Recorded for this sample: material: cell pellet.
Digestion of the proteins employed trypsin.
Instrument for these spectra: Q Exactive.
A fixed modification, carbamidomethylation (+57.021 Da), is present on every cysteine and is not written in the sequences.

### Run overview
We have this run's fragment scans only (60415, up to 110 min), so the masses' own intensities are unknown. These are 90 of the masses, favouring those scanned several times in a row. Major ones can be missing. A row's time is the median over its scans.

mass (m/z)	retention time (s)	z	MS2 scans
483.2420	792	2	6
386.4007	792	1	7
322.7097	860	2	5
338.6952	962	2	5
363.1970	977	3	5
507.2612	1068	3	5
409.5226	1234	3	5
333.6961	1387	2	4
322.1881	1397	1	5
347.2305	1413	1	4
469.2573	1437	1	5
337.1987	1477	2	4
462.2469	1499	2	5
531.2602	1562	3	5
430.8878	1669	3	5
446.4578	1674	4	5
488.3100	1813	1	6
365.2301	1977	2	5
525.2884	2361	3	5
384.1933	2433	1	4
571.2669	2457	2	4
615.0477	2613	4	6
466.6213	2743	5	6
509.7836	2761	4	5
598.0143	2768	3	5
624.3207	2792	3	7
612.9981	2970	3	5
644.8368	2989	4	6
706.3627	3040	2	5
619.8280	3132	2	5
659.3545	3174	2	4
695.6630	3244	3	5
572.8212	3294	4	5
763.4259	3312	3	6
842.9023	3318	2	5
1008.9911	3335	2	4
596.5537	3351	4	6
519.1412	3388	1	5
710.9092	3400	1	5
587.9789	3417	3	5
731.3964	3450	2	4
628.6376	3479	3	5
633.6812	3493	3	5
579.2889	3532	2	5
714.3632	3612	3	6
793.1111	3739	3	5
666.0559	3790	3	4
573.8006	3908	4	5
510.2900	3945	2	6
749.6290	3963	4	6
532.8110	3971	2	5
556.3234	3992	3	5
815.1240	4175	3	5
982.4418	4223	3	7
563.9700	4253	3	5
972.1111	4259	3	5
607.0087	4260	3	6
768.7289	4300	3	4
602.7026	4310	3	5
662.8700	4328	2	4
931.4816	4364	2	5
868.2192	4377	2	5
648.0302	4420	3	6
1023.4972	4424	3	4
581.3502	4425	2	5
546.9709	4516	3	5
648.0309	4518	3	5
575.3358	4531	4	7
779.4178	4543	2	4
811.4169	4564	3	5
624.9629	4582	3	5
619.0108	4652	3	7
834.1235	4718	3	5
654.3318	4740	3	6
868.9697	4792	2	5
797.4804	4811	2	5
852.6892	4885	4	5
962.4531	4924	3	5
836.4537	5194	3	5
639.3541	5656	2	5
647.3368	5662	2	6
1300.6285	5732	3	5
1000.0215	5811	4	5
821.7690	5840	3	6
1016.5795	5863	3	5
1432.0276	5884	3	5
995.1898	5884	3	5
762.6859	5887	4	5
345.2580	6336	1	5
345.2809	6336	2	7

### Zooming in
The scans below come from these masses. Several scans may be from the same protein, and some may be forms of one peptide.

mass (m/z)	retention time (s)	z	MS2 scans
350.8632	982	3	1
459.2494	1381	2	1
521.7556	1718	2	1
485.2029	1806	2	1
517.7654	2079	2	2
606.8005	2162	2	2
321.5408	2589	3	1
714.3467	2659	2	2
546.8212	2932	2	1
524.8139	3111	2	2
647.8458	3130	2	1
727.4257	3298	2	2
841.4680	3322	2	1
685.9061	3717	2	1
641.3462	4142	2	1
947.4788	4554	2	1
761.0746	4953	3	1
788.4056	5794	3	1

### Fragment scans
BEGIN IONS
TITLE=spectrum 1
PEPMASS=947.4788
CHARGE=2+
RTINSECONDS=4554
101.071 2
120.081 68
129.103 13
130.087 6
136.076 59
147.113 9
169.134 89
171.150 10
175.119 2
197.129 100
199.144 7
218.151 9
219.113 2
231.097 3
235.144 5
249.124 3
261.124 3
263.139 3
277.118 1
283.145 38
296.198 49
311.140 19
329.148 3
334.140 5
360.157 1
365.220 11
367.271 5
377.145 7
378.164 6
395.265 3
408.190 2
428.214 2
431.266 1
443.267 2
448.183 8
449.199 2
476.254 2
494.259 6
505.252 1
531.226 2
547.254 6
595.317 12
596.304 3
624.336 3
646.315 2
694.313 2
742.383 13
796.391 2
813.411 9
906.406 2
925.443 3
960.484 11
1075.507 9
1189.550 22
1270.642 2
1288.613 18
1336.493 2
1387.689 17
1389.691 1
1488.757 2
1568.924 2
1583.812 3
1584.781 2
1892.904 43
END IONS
Likeliest peptide: FYPVVVNDFAFTEFAK [0.99]
From: Amidohydrolase (cpsA, A0A0B7GQX8, Treponema phagedenis)
What each peak is: 120.081 (imm(F)) | 129.103 (y1-H2O) | 130.087 (y1-NH3) | 136.076 (imm(Y)) | 147.113 (y1) | 169.134 (int(PV-CO)) | 171.150 (int(VV-CO)) | 197.129 (int(PV)) | 199.144 (int(VV)) | 218.151 (y2) | 219.113 (int(FA)) | 231.097 (int(TE)) | 249.124 (int(FT)) | 261.124 (int(YP)) | 277.118 (int(EF)) | 283.145 (a2) | 296.198 (int(PVV)) | 311.140 (b2) | 329.148 (int(VND)) | 334.140 (int(DFA)) | 360.157 (int(FTE-H2O)) | 365.220 (y3) | 377.145 (int(NDF)) | 378.164 (int(FTE)) | 395.265 (int(PVVV)) | 408.190 (b3) | 428.214 (int(VVND)) | 448.183 (int(NDFA)) | 476.254 (y4-H2O) | 494.259 (y4) | 595.317 (y5) | 624.336 (int(PVVVND)) | 742.383 (y6) | 796.391 (y7-NH3) | 813.411 (y7) | 960.484 (y8) | 1075.507 (y9) | 1189.550 (y10) | 1288.613 (y11) | 1387.689 (y12) | 1583.812 (y14)

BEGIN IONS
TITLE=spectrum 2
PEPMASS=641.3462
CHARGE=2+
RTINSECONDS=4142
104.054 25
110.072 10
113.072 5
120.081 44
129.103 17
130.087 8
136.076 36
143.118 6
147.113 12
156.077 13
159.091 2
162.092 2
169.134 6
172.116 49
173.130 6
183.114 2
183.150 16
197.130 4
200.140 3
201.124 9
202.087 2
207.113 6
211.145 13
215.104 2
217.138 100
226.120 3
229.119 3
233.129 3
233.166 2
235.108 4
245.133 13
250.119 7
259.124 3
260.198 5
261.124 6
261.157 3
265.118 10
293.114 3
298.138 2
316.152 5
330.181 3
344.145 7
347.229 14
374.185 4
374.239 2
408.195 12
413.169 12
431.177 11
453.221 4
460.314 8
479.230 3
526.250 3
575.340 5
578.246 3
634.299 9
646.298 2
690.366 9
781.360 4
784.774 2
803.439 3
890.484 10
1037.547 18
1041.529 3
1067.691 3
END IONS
Likeliest peptide: MIFSIDDLSIK [0.99]
From: Helix-turn-helix transcriptional regulator (FUT82_12160, A0AAE6IUY8, Treponema phagedenis)
What each peak is: 104.054 (imm(M)) | 120.081 (imm(F)) | 129.103 (y1-H2O) | 130.087 (y1-NH3) | 147.113 (y1) | 173.130 (int(SI-CO)) | 183.114 (int(SI-H2O)) | 201.124 (int(SI)) | 207.113 (int(FS-CO)) | 217.138 (a2) | 229.119 (int(ID)) | 235.108 (int(FS)) | 245.133 (b2) | 260.198 (y2) | 298.138 (int(SID-H2O)) | 316.152 (int(SID)) | 344.145 (int(IDD)) | 347.229 (y3) | 374.185 (b3-H2O) | 431.177 (int(SIDD)) | 460.314 (y4) | 479.230 (b4) | 575.340 (y5) | 690.366 (y6) | 803.439 (y7) | 890.484 (y8) | 1037.547 (y9)

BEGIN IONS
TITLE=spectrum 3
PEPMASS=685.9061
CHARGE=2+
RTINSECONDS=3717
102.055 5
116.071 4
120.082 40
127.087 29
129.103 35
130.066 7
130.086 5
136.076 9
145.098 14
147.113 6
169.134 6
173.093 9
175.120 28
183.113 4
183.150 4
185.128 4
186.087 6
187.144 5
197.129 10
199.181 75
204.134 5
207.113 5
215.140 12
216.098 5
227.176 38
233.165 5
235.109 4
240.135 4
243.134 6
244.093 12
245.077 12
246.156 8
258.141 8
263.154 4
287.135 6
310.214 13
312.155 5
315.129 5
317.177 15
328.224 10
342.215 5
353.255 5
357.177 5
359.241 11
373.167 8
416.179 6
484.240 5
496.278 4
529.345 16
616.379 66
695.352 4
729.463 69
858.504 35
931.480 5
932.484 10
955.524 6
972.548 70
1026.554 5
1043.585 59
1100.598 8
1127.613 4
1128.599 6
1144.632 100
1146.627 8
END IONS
Likeliest peptide: ILTANELSGILAR [0.99]
From: ATP-dependent 6-phosphofructokinase (pfkA, A0A0B7GSK3, Treponema phagedenis)
What each peak is: 102.055 (imm(E)) | 145.098 (int(TA-CO)) | 173.093 (int(TA)) | 175.120 (y1) | 185.128 (int(LA)) | 186.087 (int(AN)) | 187.144 (int(LT-CO)) | 197.129 (int(LT-H2O)) | 199.181 (a2) | 215.140 (int(LT)) | 216.098 (int(NE-CO)) | 227.176 (b2) | 243.134 (int(EL)) | 244.093 (int(NE)) | 246.156 (y2) | 287.135 (int(TAN)) | 310.214 (b3-H2O) | 315.129 (int(ANE)) | 328.224 (b3) | 342.215 (y3-NH3) | 357.177 (int(NEL)) | 359.241 (y3) | 416.179 (int(TANE)) | 496.278 (b5-NH3) | 529.345 (y5) | 616.379 (y6) | 729.463 (y7) | 858.504 (y8) | 955.524 (y9-NH3) | 972.548 (y9) | 1026.554 (y10-NH3) | 1043.585 (y10) | 1127.613 (y11-NH3) | 1144.632 (y11)

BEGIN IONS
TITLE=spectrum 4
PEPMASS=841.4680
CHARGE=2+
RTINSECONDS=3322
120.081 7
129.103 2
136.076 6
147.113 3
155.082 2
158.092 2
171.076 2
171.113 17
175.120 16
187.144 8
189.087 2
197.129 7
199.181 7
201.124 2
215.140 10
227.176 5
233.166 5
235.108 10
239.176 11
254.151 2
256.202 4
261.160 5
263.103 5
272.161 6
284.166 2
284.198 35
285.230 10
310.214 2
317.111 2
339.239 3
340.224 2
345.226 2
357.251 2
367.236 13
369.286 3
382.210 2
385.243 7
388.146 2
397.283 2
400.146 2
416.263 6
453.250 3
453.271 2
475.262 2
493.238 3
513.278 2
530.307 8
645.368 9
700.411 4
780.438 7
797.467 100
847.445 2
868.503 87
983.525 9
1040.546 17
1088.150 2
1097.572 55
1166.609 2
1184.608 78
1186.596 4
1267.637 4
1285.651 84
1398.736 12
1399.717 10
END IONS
Likeliest peptide: IGILTSGGDAPGLNAGIR [0.99]
From: ATP-dependent 6-phosphofructokinase (pfkA, A0A0B7GSK3, Treponema phagedenis)
What each peak is: 155.082 (int(PG)) | 158.092 (y1-NH3) | 171.076 (int(TS-H2O)) | 171.113 (b2) | 175.120 (y1) | 187.144 (int(LT-CO)) | 189.087 (int(TS)) | 197.129 (int(LT-H2O)) | 199.181 (int(IL-CO)) | 215.140 (int(LT)) | 227.176 (int(IL)) | 256.202 (a3) | 284.198 (b3) | 317.111 (int(SGGD)) | 345.226 (y3) | 369.286 (a4) | 382.210 (int(PGLN)) | 385.243 (int(GILT)) | 397.283 (b4) | 416.263 (y4) | 453.250 (int(PGLNA)) | 513.278 (y5-NH3) | 530.307 (y5) | 700.411 (y7) | 780.438 (y8-NH3) | 797.467 (y8) | 868.503 (y9) | 983.525 (y10) | 1040.546 (y11) | 1097.572 (y12) | 1184.608 (y13) | 1267.637 (y14-H2O) | 1285.651 (y14) | 1398.736 (y15)

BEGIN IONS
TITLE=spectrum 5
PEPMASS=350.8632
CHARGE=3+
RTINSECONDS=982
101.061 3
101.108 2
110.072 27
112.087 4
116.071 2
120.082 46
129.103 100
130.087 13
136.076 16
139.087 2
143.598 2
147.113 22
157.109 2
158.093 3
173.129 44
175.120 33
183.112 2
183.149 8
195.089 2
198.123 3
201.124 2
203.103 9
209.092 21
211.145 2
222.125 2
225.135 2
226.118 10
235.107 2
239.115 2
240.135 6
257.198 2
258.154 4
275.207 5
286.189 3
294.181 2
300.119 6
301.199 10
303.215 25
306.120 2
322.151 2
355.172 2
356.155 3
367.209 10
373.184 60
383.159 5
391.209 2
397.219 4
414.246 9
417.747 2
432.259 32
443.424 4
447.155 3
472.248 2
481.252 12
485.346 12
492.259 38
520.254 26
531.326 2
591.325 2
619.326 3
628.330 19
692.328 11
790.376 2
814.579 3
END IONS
Likeliest peptide: TRDFVEKR [0.99]
From: Amidohydrolase (cpsA, A0A0B7GQX8, Treponema phagedenis)
What each peak is: 101.108 (imm(K)) | 112.087 (imm(R-NH3)) | 120.082 (imm(F)) | 143.598 (y2-NH3++) | 157.109 (y1-H2O) | 158.093 (y1-NH3) | 175.120 (y1) | 258.154 (b2) | 286.189 (y2-NH3) | 303.215 (y2) | 355.172 (b3-H2O) | 356.155 (b3-NH3) | 373.184 (b3) | 397.219 (y6++) | 414.246 (y3-H2O) | 432.259 (y3) | 492.259 (a4) | 520.254 (b4) | 531.326 (y4) | 591.325 (a5) | 619.326 (b5)

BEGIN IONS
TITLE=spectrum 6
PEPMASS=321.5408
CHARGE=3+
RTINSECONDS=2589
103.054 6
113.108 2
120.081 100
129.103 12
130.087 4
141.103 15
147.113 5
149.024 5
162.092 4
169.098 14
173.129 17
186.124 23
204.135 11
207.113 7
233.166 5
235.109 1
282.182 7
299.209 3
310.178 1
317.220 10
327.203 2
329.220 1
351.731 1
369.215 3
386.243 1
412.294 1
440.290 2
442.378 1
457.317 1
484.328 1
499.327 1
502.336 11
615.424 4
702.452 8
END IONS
Likeliest peptide: FLSLKINK [0.99]
From: Uncharacterized protein (TPE_1867, S6A4D0, Treponema pedis)
What each peak is: 120.081 (imm(F)) | 129.103 (y1-H2O) | 130.087 (y1-NH3) | 147.113 (y1) | 233.166 (a2) | 329.220 (int(SLK)) | 351.731 (b6++) | 484.328 (y4-H2O) | 502.336 (y4) | 615.424 (y5) | 702.452 (b6)

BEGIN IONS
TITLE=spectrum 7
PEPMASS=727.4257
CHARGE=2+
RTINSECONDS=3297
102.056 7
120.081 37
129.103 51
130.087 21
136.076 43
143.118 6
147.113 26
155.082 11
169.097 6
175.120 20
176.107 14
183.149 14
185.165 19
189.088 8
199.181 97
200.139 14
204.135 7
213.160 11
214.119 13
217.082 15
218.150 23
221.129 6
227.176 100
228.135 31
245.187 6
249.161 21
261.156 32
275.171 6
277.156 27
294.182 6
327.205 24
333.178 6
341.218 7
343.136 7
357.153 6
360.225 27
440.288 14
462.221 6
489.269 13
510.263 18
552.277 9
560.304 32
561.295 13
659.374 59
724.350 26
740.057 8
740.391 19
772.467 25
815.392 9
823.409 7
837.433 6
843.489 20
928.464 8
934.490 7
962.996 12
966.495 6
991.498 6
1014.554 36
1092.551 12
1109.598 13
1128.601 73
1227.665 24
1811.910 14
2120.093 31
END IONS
Likeliest peptide: LLVNGNAIVAEVGGK [0.99]
From: Amidohydrolase (cpsA, A0A0B7GQX8, Treponema phagedenis)
What each peak is: 102.056 (imm(E)) | 129.103 (y1-H2O) | 130.087 (y1-NH3) | 147.113 (y1) | 185.165 (int(LV-CO)) | 199.181 (a2) | 204.135 (y2) | 213.160 (int(LV)) | 214.119 (int(VN)) | 227.176 (b2) | 261.156 (y3) | 327.205 (int(LVN)) | 357.153 (int(NGNA)) | 360.225 (y4) | 440.288 (b4) | 489.269 (y5) | 560.304 (y6) | 659.374 (y7) | 843.489 (y9) | 1014.554 (y11) | 1128.601 (y12) | 1227.665 (y13)
Probable co-eluting peptide: SENDKLAGINFDKVNPATGPLYVEDAK, 4+, precursor 727.12. Ions: 217.082 (b2) | 218.150 (y2) | 333.178 (y3) | 462.221 (y4) | 724.350 (y6) | 815.392 (b8) | 837.433 (y7) | 934.490 (y8)

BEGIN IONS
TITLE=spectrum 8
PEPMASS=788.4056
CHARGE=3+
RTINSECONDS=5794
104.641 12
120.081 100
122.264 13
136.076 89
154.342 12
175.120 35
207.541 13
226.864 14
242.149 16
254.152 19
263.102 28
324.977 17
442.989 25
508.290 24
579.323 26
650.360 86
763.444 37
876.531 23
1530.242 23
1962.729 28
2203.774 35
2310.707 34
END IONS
Likeliest peptide: FDVEENTFYLGTALLAAVAYR [0.90]
From: Amidohydrolase (cpsA, A0A0B7GQX8, Treponema phagedenis)
What each peak is: 120.081 (imm(F)) | 136.076 (imm(Y)) | 175.120 (y1) | 242.149 (int(AAV)) | 263.102 (b2) | 508.290 (y4) | 579.323 (y5) | 650.360 (y6) | 763.444 (y7) | 876.531 (y8)

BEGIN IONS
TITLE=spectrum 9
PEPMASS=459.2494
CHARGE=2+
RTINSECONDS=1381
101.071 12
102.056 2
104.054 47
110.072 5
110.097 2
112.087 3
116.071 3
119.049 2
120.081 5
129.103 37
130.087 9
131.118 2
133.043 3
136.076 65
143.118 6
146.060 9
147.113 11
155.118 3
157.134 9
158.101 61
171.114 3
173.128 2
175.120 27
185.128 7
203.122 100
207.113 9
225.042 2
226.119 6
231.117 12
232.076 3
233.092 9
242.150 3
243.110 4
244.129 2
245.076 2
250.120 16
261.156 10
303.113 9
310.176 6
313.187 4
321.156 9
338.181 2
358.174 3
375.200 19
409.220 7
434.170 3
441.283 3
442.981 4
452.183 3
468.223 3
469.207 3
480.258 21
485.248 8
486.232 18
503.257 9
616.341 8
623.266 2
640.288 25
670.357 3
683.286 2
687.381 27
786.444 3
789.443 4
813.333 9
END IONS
Likeliest peptide: MVALQNNK [0.99]
From: ATP-dependent 6-phosphofructokinase (pfkA, A0A0B7GSK3, Treponema phagedenis)
What each peak is: 101.071 (imm(Q)) | 104.054 (imm(M)) | 129.103 (y1-H2O) | 130.087 (y1-NH3) | 147.113 (y1) | 203.122 (a2) | 231.117 (b2) | 244.129 (y2-NH3) | 261.156 (y2) | 313.187 (int(ALQ)) | 358.174 (y3-NH3) | 375.200 (y3) | 485.248 (y4-H2O) | 486.232 (y4-NH3) | 503.257 (y4) | 616.341 (y5) | 670.357 (y6-NH3) | 687.381 (y6) | 786.444 (y7)

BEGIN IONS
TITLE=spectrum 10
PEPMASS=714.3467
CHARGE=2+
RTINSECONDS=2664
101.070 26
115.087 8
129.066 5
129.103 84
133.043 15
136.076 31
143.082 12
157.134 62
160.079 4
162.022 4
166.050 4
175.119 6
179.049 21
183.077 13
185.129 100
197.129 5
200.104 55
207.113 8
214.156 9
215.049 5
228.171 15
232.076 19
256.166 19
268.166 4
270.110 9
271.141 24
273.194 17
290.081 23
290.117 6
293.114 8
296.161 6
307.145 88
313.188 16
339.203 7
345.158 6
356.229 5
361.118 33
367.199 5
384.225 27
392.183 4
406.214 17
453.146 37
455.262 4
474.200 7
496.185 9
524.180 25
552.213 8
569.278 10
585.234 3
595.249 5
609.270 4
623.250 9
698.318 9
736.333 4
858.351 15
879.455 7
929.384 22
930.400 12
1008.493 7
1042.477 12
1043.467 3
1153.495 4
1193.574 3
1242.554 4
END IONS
Likeliest peptide: AYNAEAEVLYER [0.90]
From: Amidohydrolase (cpsA, A0A0B7GQX8, Treponema phagedenis)
What each peak is: 136.076 (imm(Y)) | 175.119 (y1) | 207.113 (a2) | 879.455 (y7) | 1008.493 (y8) | 1193.574 (y10)
Probable co-eluting peptide: LAAQIACEYVKC, 2+, precursor 713.35. Ions: 179.049 (y1) | 185.129 (b2) | 256.166 (b3) | 307.145 (y2) | 384.225 (b4) | 406.214 (y3) | 569.278 (y4) | 698.318 (y5) | 858.351 (y6) | 929.384 (y7)

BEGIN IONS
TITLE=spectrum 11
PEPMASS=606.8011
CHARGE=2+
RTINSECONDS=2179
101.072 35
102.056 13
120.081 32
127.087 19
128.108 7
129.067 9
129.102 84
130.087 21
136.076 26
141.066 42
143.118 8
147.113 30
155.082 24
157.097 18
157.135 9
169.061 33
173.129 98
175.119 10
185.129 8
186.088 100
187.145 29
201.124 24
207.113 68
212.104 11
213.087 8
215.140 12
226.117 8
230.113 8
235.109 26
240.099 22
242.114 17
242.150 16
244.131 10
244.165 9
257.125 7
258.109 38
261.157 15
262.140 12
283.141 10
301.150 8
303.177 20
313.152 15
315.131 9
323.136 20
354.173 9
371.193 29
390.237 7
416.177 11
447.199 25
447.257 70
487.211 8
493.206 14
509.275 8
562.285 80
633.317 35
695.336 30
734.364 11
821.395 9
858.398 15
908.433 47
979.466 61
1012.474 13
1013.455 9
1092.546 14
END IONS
Likeliest peptide: no confident match

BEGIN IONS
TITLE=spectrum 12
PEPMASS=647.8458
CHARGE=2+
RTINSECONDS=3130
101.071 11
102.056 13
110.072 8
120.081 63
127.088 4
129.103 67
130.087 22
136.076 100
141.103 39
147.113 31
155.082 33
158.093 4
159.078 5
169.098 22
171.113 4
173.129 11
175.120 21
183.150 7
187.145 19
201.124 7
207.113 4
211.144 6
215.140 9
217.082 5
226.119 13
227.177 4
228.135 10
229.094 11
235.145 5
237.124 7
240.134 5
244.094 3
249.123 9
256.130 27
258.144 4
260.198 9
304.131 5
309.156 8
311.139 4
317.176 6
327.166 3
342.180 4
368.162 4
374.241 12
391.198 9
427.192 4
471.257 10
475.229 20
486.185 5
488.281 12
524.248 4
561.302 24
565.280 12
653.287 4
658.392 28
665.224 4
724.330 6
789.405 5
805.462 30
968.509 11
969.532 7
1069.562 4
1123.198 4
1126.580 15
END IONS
Likeliest peptide: APGTYFGLNNLK [0.99]
From: Amidohydrolase (cpsA, A0A0B7GQX8, Treponema phagedenis)
What each peak is: 120.081 (imm(F)) | 127.088 (int(PG-CO)) | 129.103 (y1-H2O) | 130.087 (y1-NH3) | 136.076 (imm(Y)) | 141.103 (a2) | 147.113 (y1) | 155.082 (int(PG)) | 159.078 (int(GT)) | 169.098 (b2) | 171.113 (int(GL)) | 226.119 (b3) | 228.135 (int(LN)) | 229.094 (int(NN)) | 256.130 (int(PGT)) | 260.198 (y2) | 309.156 (b4-H2O) | 311.139 (int(YF)) | 327.166 (b4) | 342.180 (int(LNN)) | 368.162 (int(YFG)) | 374.241 (y3) | 471.257 (y4-NH3) | 488.281 (y4) | 658.392 (y6) | 789.405 (b8-H2O) | 805.462 (y7) | 968.509 (y8) | 1069.562 (y9) | 1126.580 (y10)

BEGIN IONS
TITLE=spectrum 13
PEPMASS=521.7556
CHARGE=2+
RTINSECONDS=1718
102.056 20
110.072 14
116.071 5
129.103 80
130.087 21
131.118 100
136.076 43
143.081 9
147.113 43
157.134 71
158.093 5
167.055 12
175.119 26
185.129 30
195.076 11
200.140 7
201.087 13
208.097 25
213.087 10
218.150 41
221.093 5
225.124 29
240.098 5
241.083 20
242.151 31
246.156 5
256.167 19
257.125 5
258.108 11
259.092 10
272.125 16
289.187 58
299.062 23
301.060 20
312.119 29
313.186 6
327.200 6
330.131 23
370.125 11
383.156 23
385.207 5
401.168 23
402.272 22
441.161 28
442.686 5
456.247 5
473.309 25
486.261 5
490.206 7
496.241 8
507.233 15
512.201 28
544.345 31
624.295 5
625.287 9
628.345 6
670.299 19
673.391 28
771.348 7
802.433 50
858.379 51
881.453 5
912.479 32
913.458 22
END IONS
Likeliest peptide: ALSTYNSMR [0.99]
From: Helix-turn-helix transcriptional regulator (FUT82_12160, A0AAE6IUY8, Treponema phagedenis)
What each peak is: 136.076 (imm(Y)) | 157.134 (a2) | 158.093 (y1-NH3) | 175.119 (y1) | 185.129 (b2) | 490.206 (y4-NH3) | 507.233 (y4) | 670.299 (y5) | 771.348 (y6) | 858.379 (y7)

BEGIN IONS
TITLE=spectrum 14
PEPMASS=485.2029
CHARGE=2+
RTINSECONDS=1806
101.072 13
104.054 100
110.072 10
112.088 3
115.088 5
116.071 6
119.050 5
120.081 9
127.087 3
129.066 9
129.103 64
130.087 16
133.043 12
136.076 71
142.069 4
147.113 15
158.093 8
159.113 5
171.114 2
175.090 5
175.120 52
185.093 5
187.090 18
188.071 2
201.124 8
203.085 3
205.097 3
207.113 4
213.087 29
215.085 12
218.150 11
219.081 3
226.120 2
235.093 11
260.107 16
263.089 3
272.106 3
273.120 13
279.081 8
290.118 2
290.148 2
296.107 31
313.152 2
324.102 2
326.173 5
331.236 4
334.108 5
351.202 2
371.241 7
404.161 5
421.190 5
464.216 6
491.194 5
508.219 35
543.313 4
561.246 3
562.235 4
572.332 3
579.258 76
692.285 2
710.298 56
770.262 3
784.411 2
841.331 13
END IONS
Likeliest peptide: GAMMASMDR [0.99]
From: Amidohydrolase (cpsA, A0A0B7GQX8, Treponema phagedenis)
What each peak is: 101.072 (a2) | 104.054 (imm(M)) | 112.088 (imm(R-NH3)) | 129.066 (b2) | 158.093 (y1-NH3) | 175.090 (int(AM-CO)) | 175.120 (y1) | 203.085 (int(AM)) | 219.081 (int(SM)) | 235.093 (int(MM-CO)) | 260.107 (b3) | 263.089 (int(MM)) | 272.106 (int(MAS-H2O)) | 273.120 (y2-NH3) | 290.118 (int(MAS)) | 290.148 (y2) | 334.108 (int(SMD)) | 404.161 (y3-NH3) | 421.190 (y3) | 491.194 (y4-NH3) | 508.219 (y4) | 561.246 (y5-H2O) | 562.235 (y5-NH3) | 579.258 (y5) | 692.285 (y6-H2O) | 710.298 (y6) | 841.331 (y7)

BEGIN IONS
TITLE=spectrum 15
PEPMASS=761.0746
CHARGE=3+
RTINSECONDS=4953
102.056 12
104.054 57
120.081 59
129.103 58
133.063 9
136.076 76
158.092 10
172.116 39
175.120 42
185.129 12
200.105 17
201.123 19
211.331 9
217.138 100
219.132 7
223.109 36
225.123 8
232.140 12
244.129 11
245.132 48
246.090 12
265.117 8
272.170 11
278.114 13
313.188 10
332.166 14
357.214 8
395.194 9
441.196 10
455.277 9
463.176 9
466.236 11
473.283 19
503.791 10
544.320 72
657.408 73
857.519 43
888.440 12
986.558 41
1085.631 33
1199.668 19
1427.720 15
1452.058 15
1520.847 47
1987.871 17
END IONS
Likeliest peptide: unassigned
Some peaks fit a peptide that may have been co-isolated: MLSYETLDKNVESIIAQLGR, 3+, precursor 760.74. Ions: 175.120 (y1) | 232.140 (y2) | 245.132 (b2) | 332.166 (b3) | 473.283 (y4) | 544.320 (y5) | 657.408 (y6) | 857.519 (y8) | 986.558 (y9) | 1085.631 (y10) | 1199.668 (y11)

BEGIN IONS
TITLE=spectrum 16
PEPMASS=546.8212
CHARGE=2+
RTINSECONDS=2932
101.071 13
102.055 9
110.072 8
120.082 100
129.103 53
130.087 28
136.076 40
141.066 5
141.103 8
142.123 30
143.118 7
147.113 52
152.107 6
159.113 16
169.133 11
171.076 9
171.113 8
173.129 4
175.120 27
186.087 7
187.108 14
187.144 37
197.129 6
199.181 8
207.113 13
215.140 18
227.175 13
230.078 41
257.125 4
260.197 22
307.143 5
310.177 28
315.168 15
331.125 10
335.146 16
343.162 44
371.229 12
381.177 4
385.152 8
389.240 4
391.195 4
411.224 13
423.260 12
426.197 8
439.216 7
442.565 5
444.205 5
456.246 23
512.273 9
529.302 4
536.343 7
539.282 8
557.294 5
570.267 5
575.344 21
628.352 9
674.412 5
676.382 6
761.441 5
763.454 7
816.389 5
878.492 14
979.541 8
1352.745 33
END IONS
Likeliest peptide: VSFGTIVELK [0.80]; alternatively something unlisted [0.20]
From: Transcription elongation factor GreA (greA, A0A0B7GV08, Treponema phagedenis), if the peptide is right
What each peak is: 102.055 (imm(E)) | 120.082 (imm(F)) | 129.103 (y1-H2O) | 130.087 (y1-NH3) | 147.113 (y1) | 159.113 (a2) | 187.108 (b2) | 260.197 (y2) | 371.229 (y3-H2O) | 389.240 (y3) | 391.195 (b4)

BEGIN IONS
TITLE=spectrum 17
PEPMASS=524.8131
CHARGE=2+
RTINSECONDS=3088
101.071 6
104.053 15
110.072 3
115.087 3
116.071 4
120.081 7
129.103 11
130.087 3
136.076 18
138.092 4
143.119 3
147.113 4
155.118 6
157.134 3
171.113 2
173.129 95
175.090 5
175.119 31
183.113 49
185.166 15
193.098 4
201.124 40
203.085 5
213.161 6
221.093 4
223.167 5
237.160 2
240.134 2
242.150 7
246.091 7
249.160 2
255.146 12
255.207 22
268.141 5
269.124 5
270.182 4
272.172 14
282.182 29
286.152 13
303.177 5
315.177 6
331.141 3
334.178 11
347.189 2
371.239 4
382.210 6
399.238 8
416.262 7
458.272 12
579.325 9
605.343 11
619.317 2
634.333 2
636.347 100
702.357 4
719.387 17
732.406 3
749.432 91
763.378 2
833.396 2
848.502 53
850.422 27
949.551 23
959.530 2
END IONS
Likeliest peptide: VTVLGYLQR [0.99]
From: ATP-dependent 6-phosphofructokinase (pfkA, A0A0B7GSK3, Treponema phagedenis)
What each peak is: 101.071 (imm(Q)) | 136.076 (imm(Y)) | 143.119 (int(LG-CO)) | 171.113 (int(LG)) | 173.129 (a2) | 175.119 (y1) | 183.113 (b2-H2O) | 185.166 (int(VL-CO)) | 193.098 (int(GY-CO)) | 201.124 (b2) | 213.161 (int(VL)) | 221.093 (int(GY)) | 242.150 (int(LQ)) | 270.182 (int(VLG)) | 282.182 (b3-H2O) | 286.152 (y2-NH3) | 303.177 (y2) | 334.178 (int(LGY)) | 399.238 (y3-NH3) | 416.262 (y3) | 579.325 (y4) | 619.317 (y5-NH3) | 636.347 (y5) | 732.406 (y6-NH3) | 749.432 (y6) | 848.502 (y7) | 949.551 (y8)
Probable co-eluting peptide: SIMNFSVPR, 2+, precursor 525.78. Ions: 272.172 (y2) | 371.239 (y3) | 458.272 (y4) | 605.343 (y5) | 719.387 (y6) | 850.422 (y7)

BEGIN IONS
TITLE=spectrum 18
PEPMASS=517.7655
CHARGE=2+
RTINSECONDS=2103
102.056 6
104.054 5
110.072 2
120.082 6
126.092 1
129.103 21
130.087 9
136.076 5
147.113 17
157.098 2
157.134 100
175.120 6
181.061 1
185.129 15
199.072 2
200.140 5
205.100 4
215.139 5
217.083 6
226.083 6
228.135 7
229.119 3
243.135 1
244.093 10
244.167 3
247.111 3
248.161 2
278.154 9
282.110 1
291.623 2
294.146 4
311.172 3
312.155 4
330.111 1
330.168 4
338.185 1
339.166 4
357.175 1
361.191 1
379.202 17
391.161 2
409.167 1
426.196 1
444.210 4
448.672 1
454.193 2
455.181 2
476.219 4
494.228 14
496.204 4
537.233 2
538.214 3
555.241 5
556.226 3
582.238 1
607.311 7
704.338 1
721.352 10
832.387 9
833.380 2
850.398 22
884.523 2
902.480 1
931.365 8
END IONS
Likeliest peptide: AIENLDTMK [0.99]
From: Helix-turn-helix transcriptional regulator (FUT82_12160, A0AAE6IUY8, Treponema phagedenis)
What each peak is: 102.056 (imm(E)) | 104.054 (imm(M)) | 129.103 (y1-H2O) | 130.087 (y1-NH3) | 147.113 (y1) | 157.134 (a2) | 185.129 (b2) | 199.072 (int(DT-H2O)) | 200.140 (int(NL-CO)) | 215.139 (int(IE-CO)) | 217.083 (int(DT)) | 226.083 (int(EN-H2O)) | 228.135 (int(NL)) | 229.119 (int(LD)) | 243.135 (int(IE)) | 244.093 (int(EN)) | 278.154 (y2) | 312.155 (int(LDT-H2O)) | 330.168 (int(LDT)) | 339.166 (int(IEN-H2O)) | 357.175 (int(IEN)) | 361.191 (y3-H2O) | 379.202 (y3) | 444.210 (int(NLDT)) | 476.219 (y4-H2O) | 494.228 (y4) | 607.311 (y5) | 721.352 (y6) | 832.387 (y7-H2O) | 833.380 (y7-NH3) | 850.398 (y7)

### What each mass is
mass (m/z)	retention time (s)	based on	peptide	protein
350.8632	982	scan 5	TRDFVEKR	cpsA
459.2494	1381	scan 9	MVALQNNK	pfkA
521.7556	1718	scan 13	ALSTYNSMR	Helix-turn-helix transcriptional regulator (A0AAE6IUY8)
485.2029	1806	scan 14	GAMMASMDR	cpsA
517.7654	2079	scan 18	AIENLDTMK	Helix-turn-helix transcriptional regulator (A0AAE6IUY8)
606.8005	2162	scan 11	no label	-
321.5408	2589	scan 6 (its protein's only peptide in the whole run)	FLSLKINK	Uncharacterized protein (S6A4D0) (rests on one peptide)
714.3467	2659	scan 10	AYNAEAEVLYER	cpsA
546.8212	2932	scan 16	VSFGTIVELK (uncertain)	greA, if the peptide is right
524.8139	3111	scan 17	VTVLGYLQR	pfkA
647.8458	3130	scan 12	APGTYFGLNNLK	cpsA
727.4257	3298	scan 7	LLVNGNAIVAEVGGK	cpsA
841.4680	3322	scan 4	IGILTSGGDAPGLNAGIR	pfkA
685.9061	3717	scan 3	ILTANELSGILAR	pfkA
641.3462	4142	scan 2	MIFSIDDLSIK	Helix-turn-helix transcriptional regulator (A0AAE6IUY8)
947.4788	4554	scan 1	FYPVVVNDFAFTEFAK	cpsA
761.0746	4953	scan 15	no label	-
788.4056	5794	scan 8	FDVEENTFYLGTALLAAVAYR	cpsA

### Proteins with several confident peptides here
- Scans 1, 5, 7, 8, 10, 12 and 14: 7 peptides of Amidohydrolase (cpsA, A0A0B7GQX8, Treponema phagedenis). These scans cover residues 51-65, 181-189, 268-275, 286-313, 345-356 and 371-391 of its 398 residues.
- Scans 2, 13 and 18: 3 peptides of Helix-turn-helix transcriptional regulator (FUT82_12160, A0AAE6IUY8, Treponema phagedenis). These scans cover residues 28-47 and 94-102 of its 102 residues.
- Scans 3, 4, 9 and 17: 4 peptides of ATP-dependent 6-phosphofructokinase (pfkA, A0A0B7GSK3, Treponema phagedenis). These scans cover residues 7-24, 55-67, 278-286 and 317-324 of its 360 residues.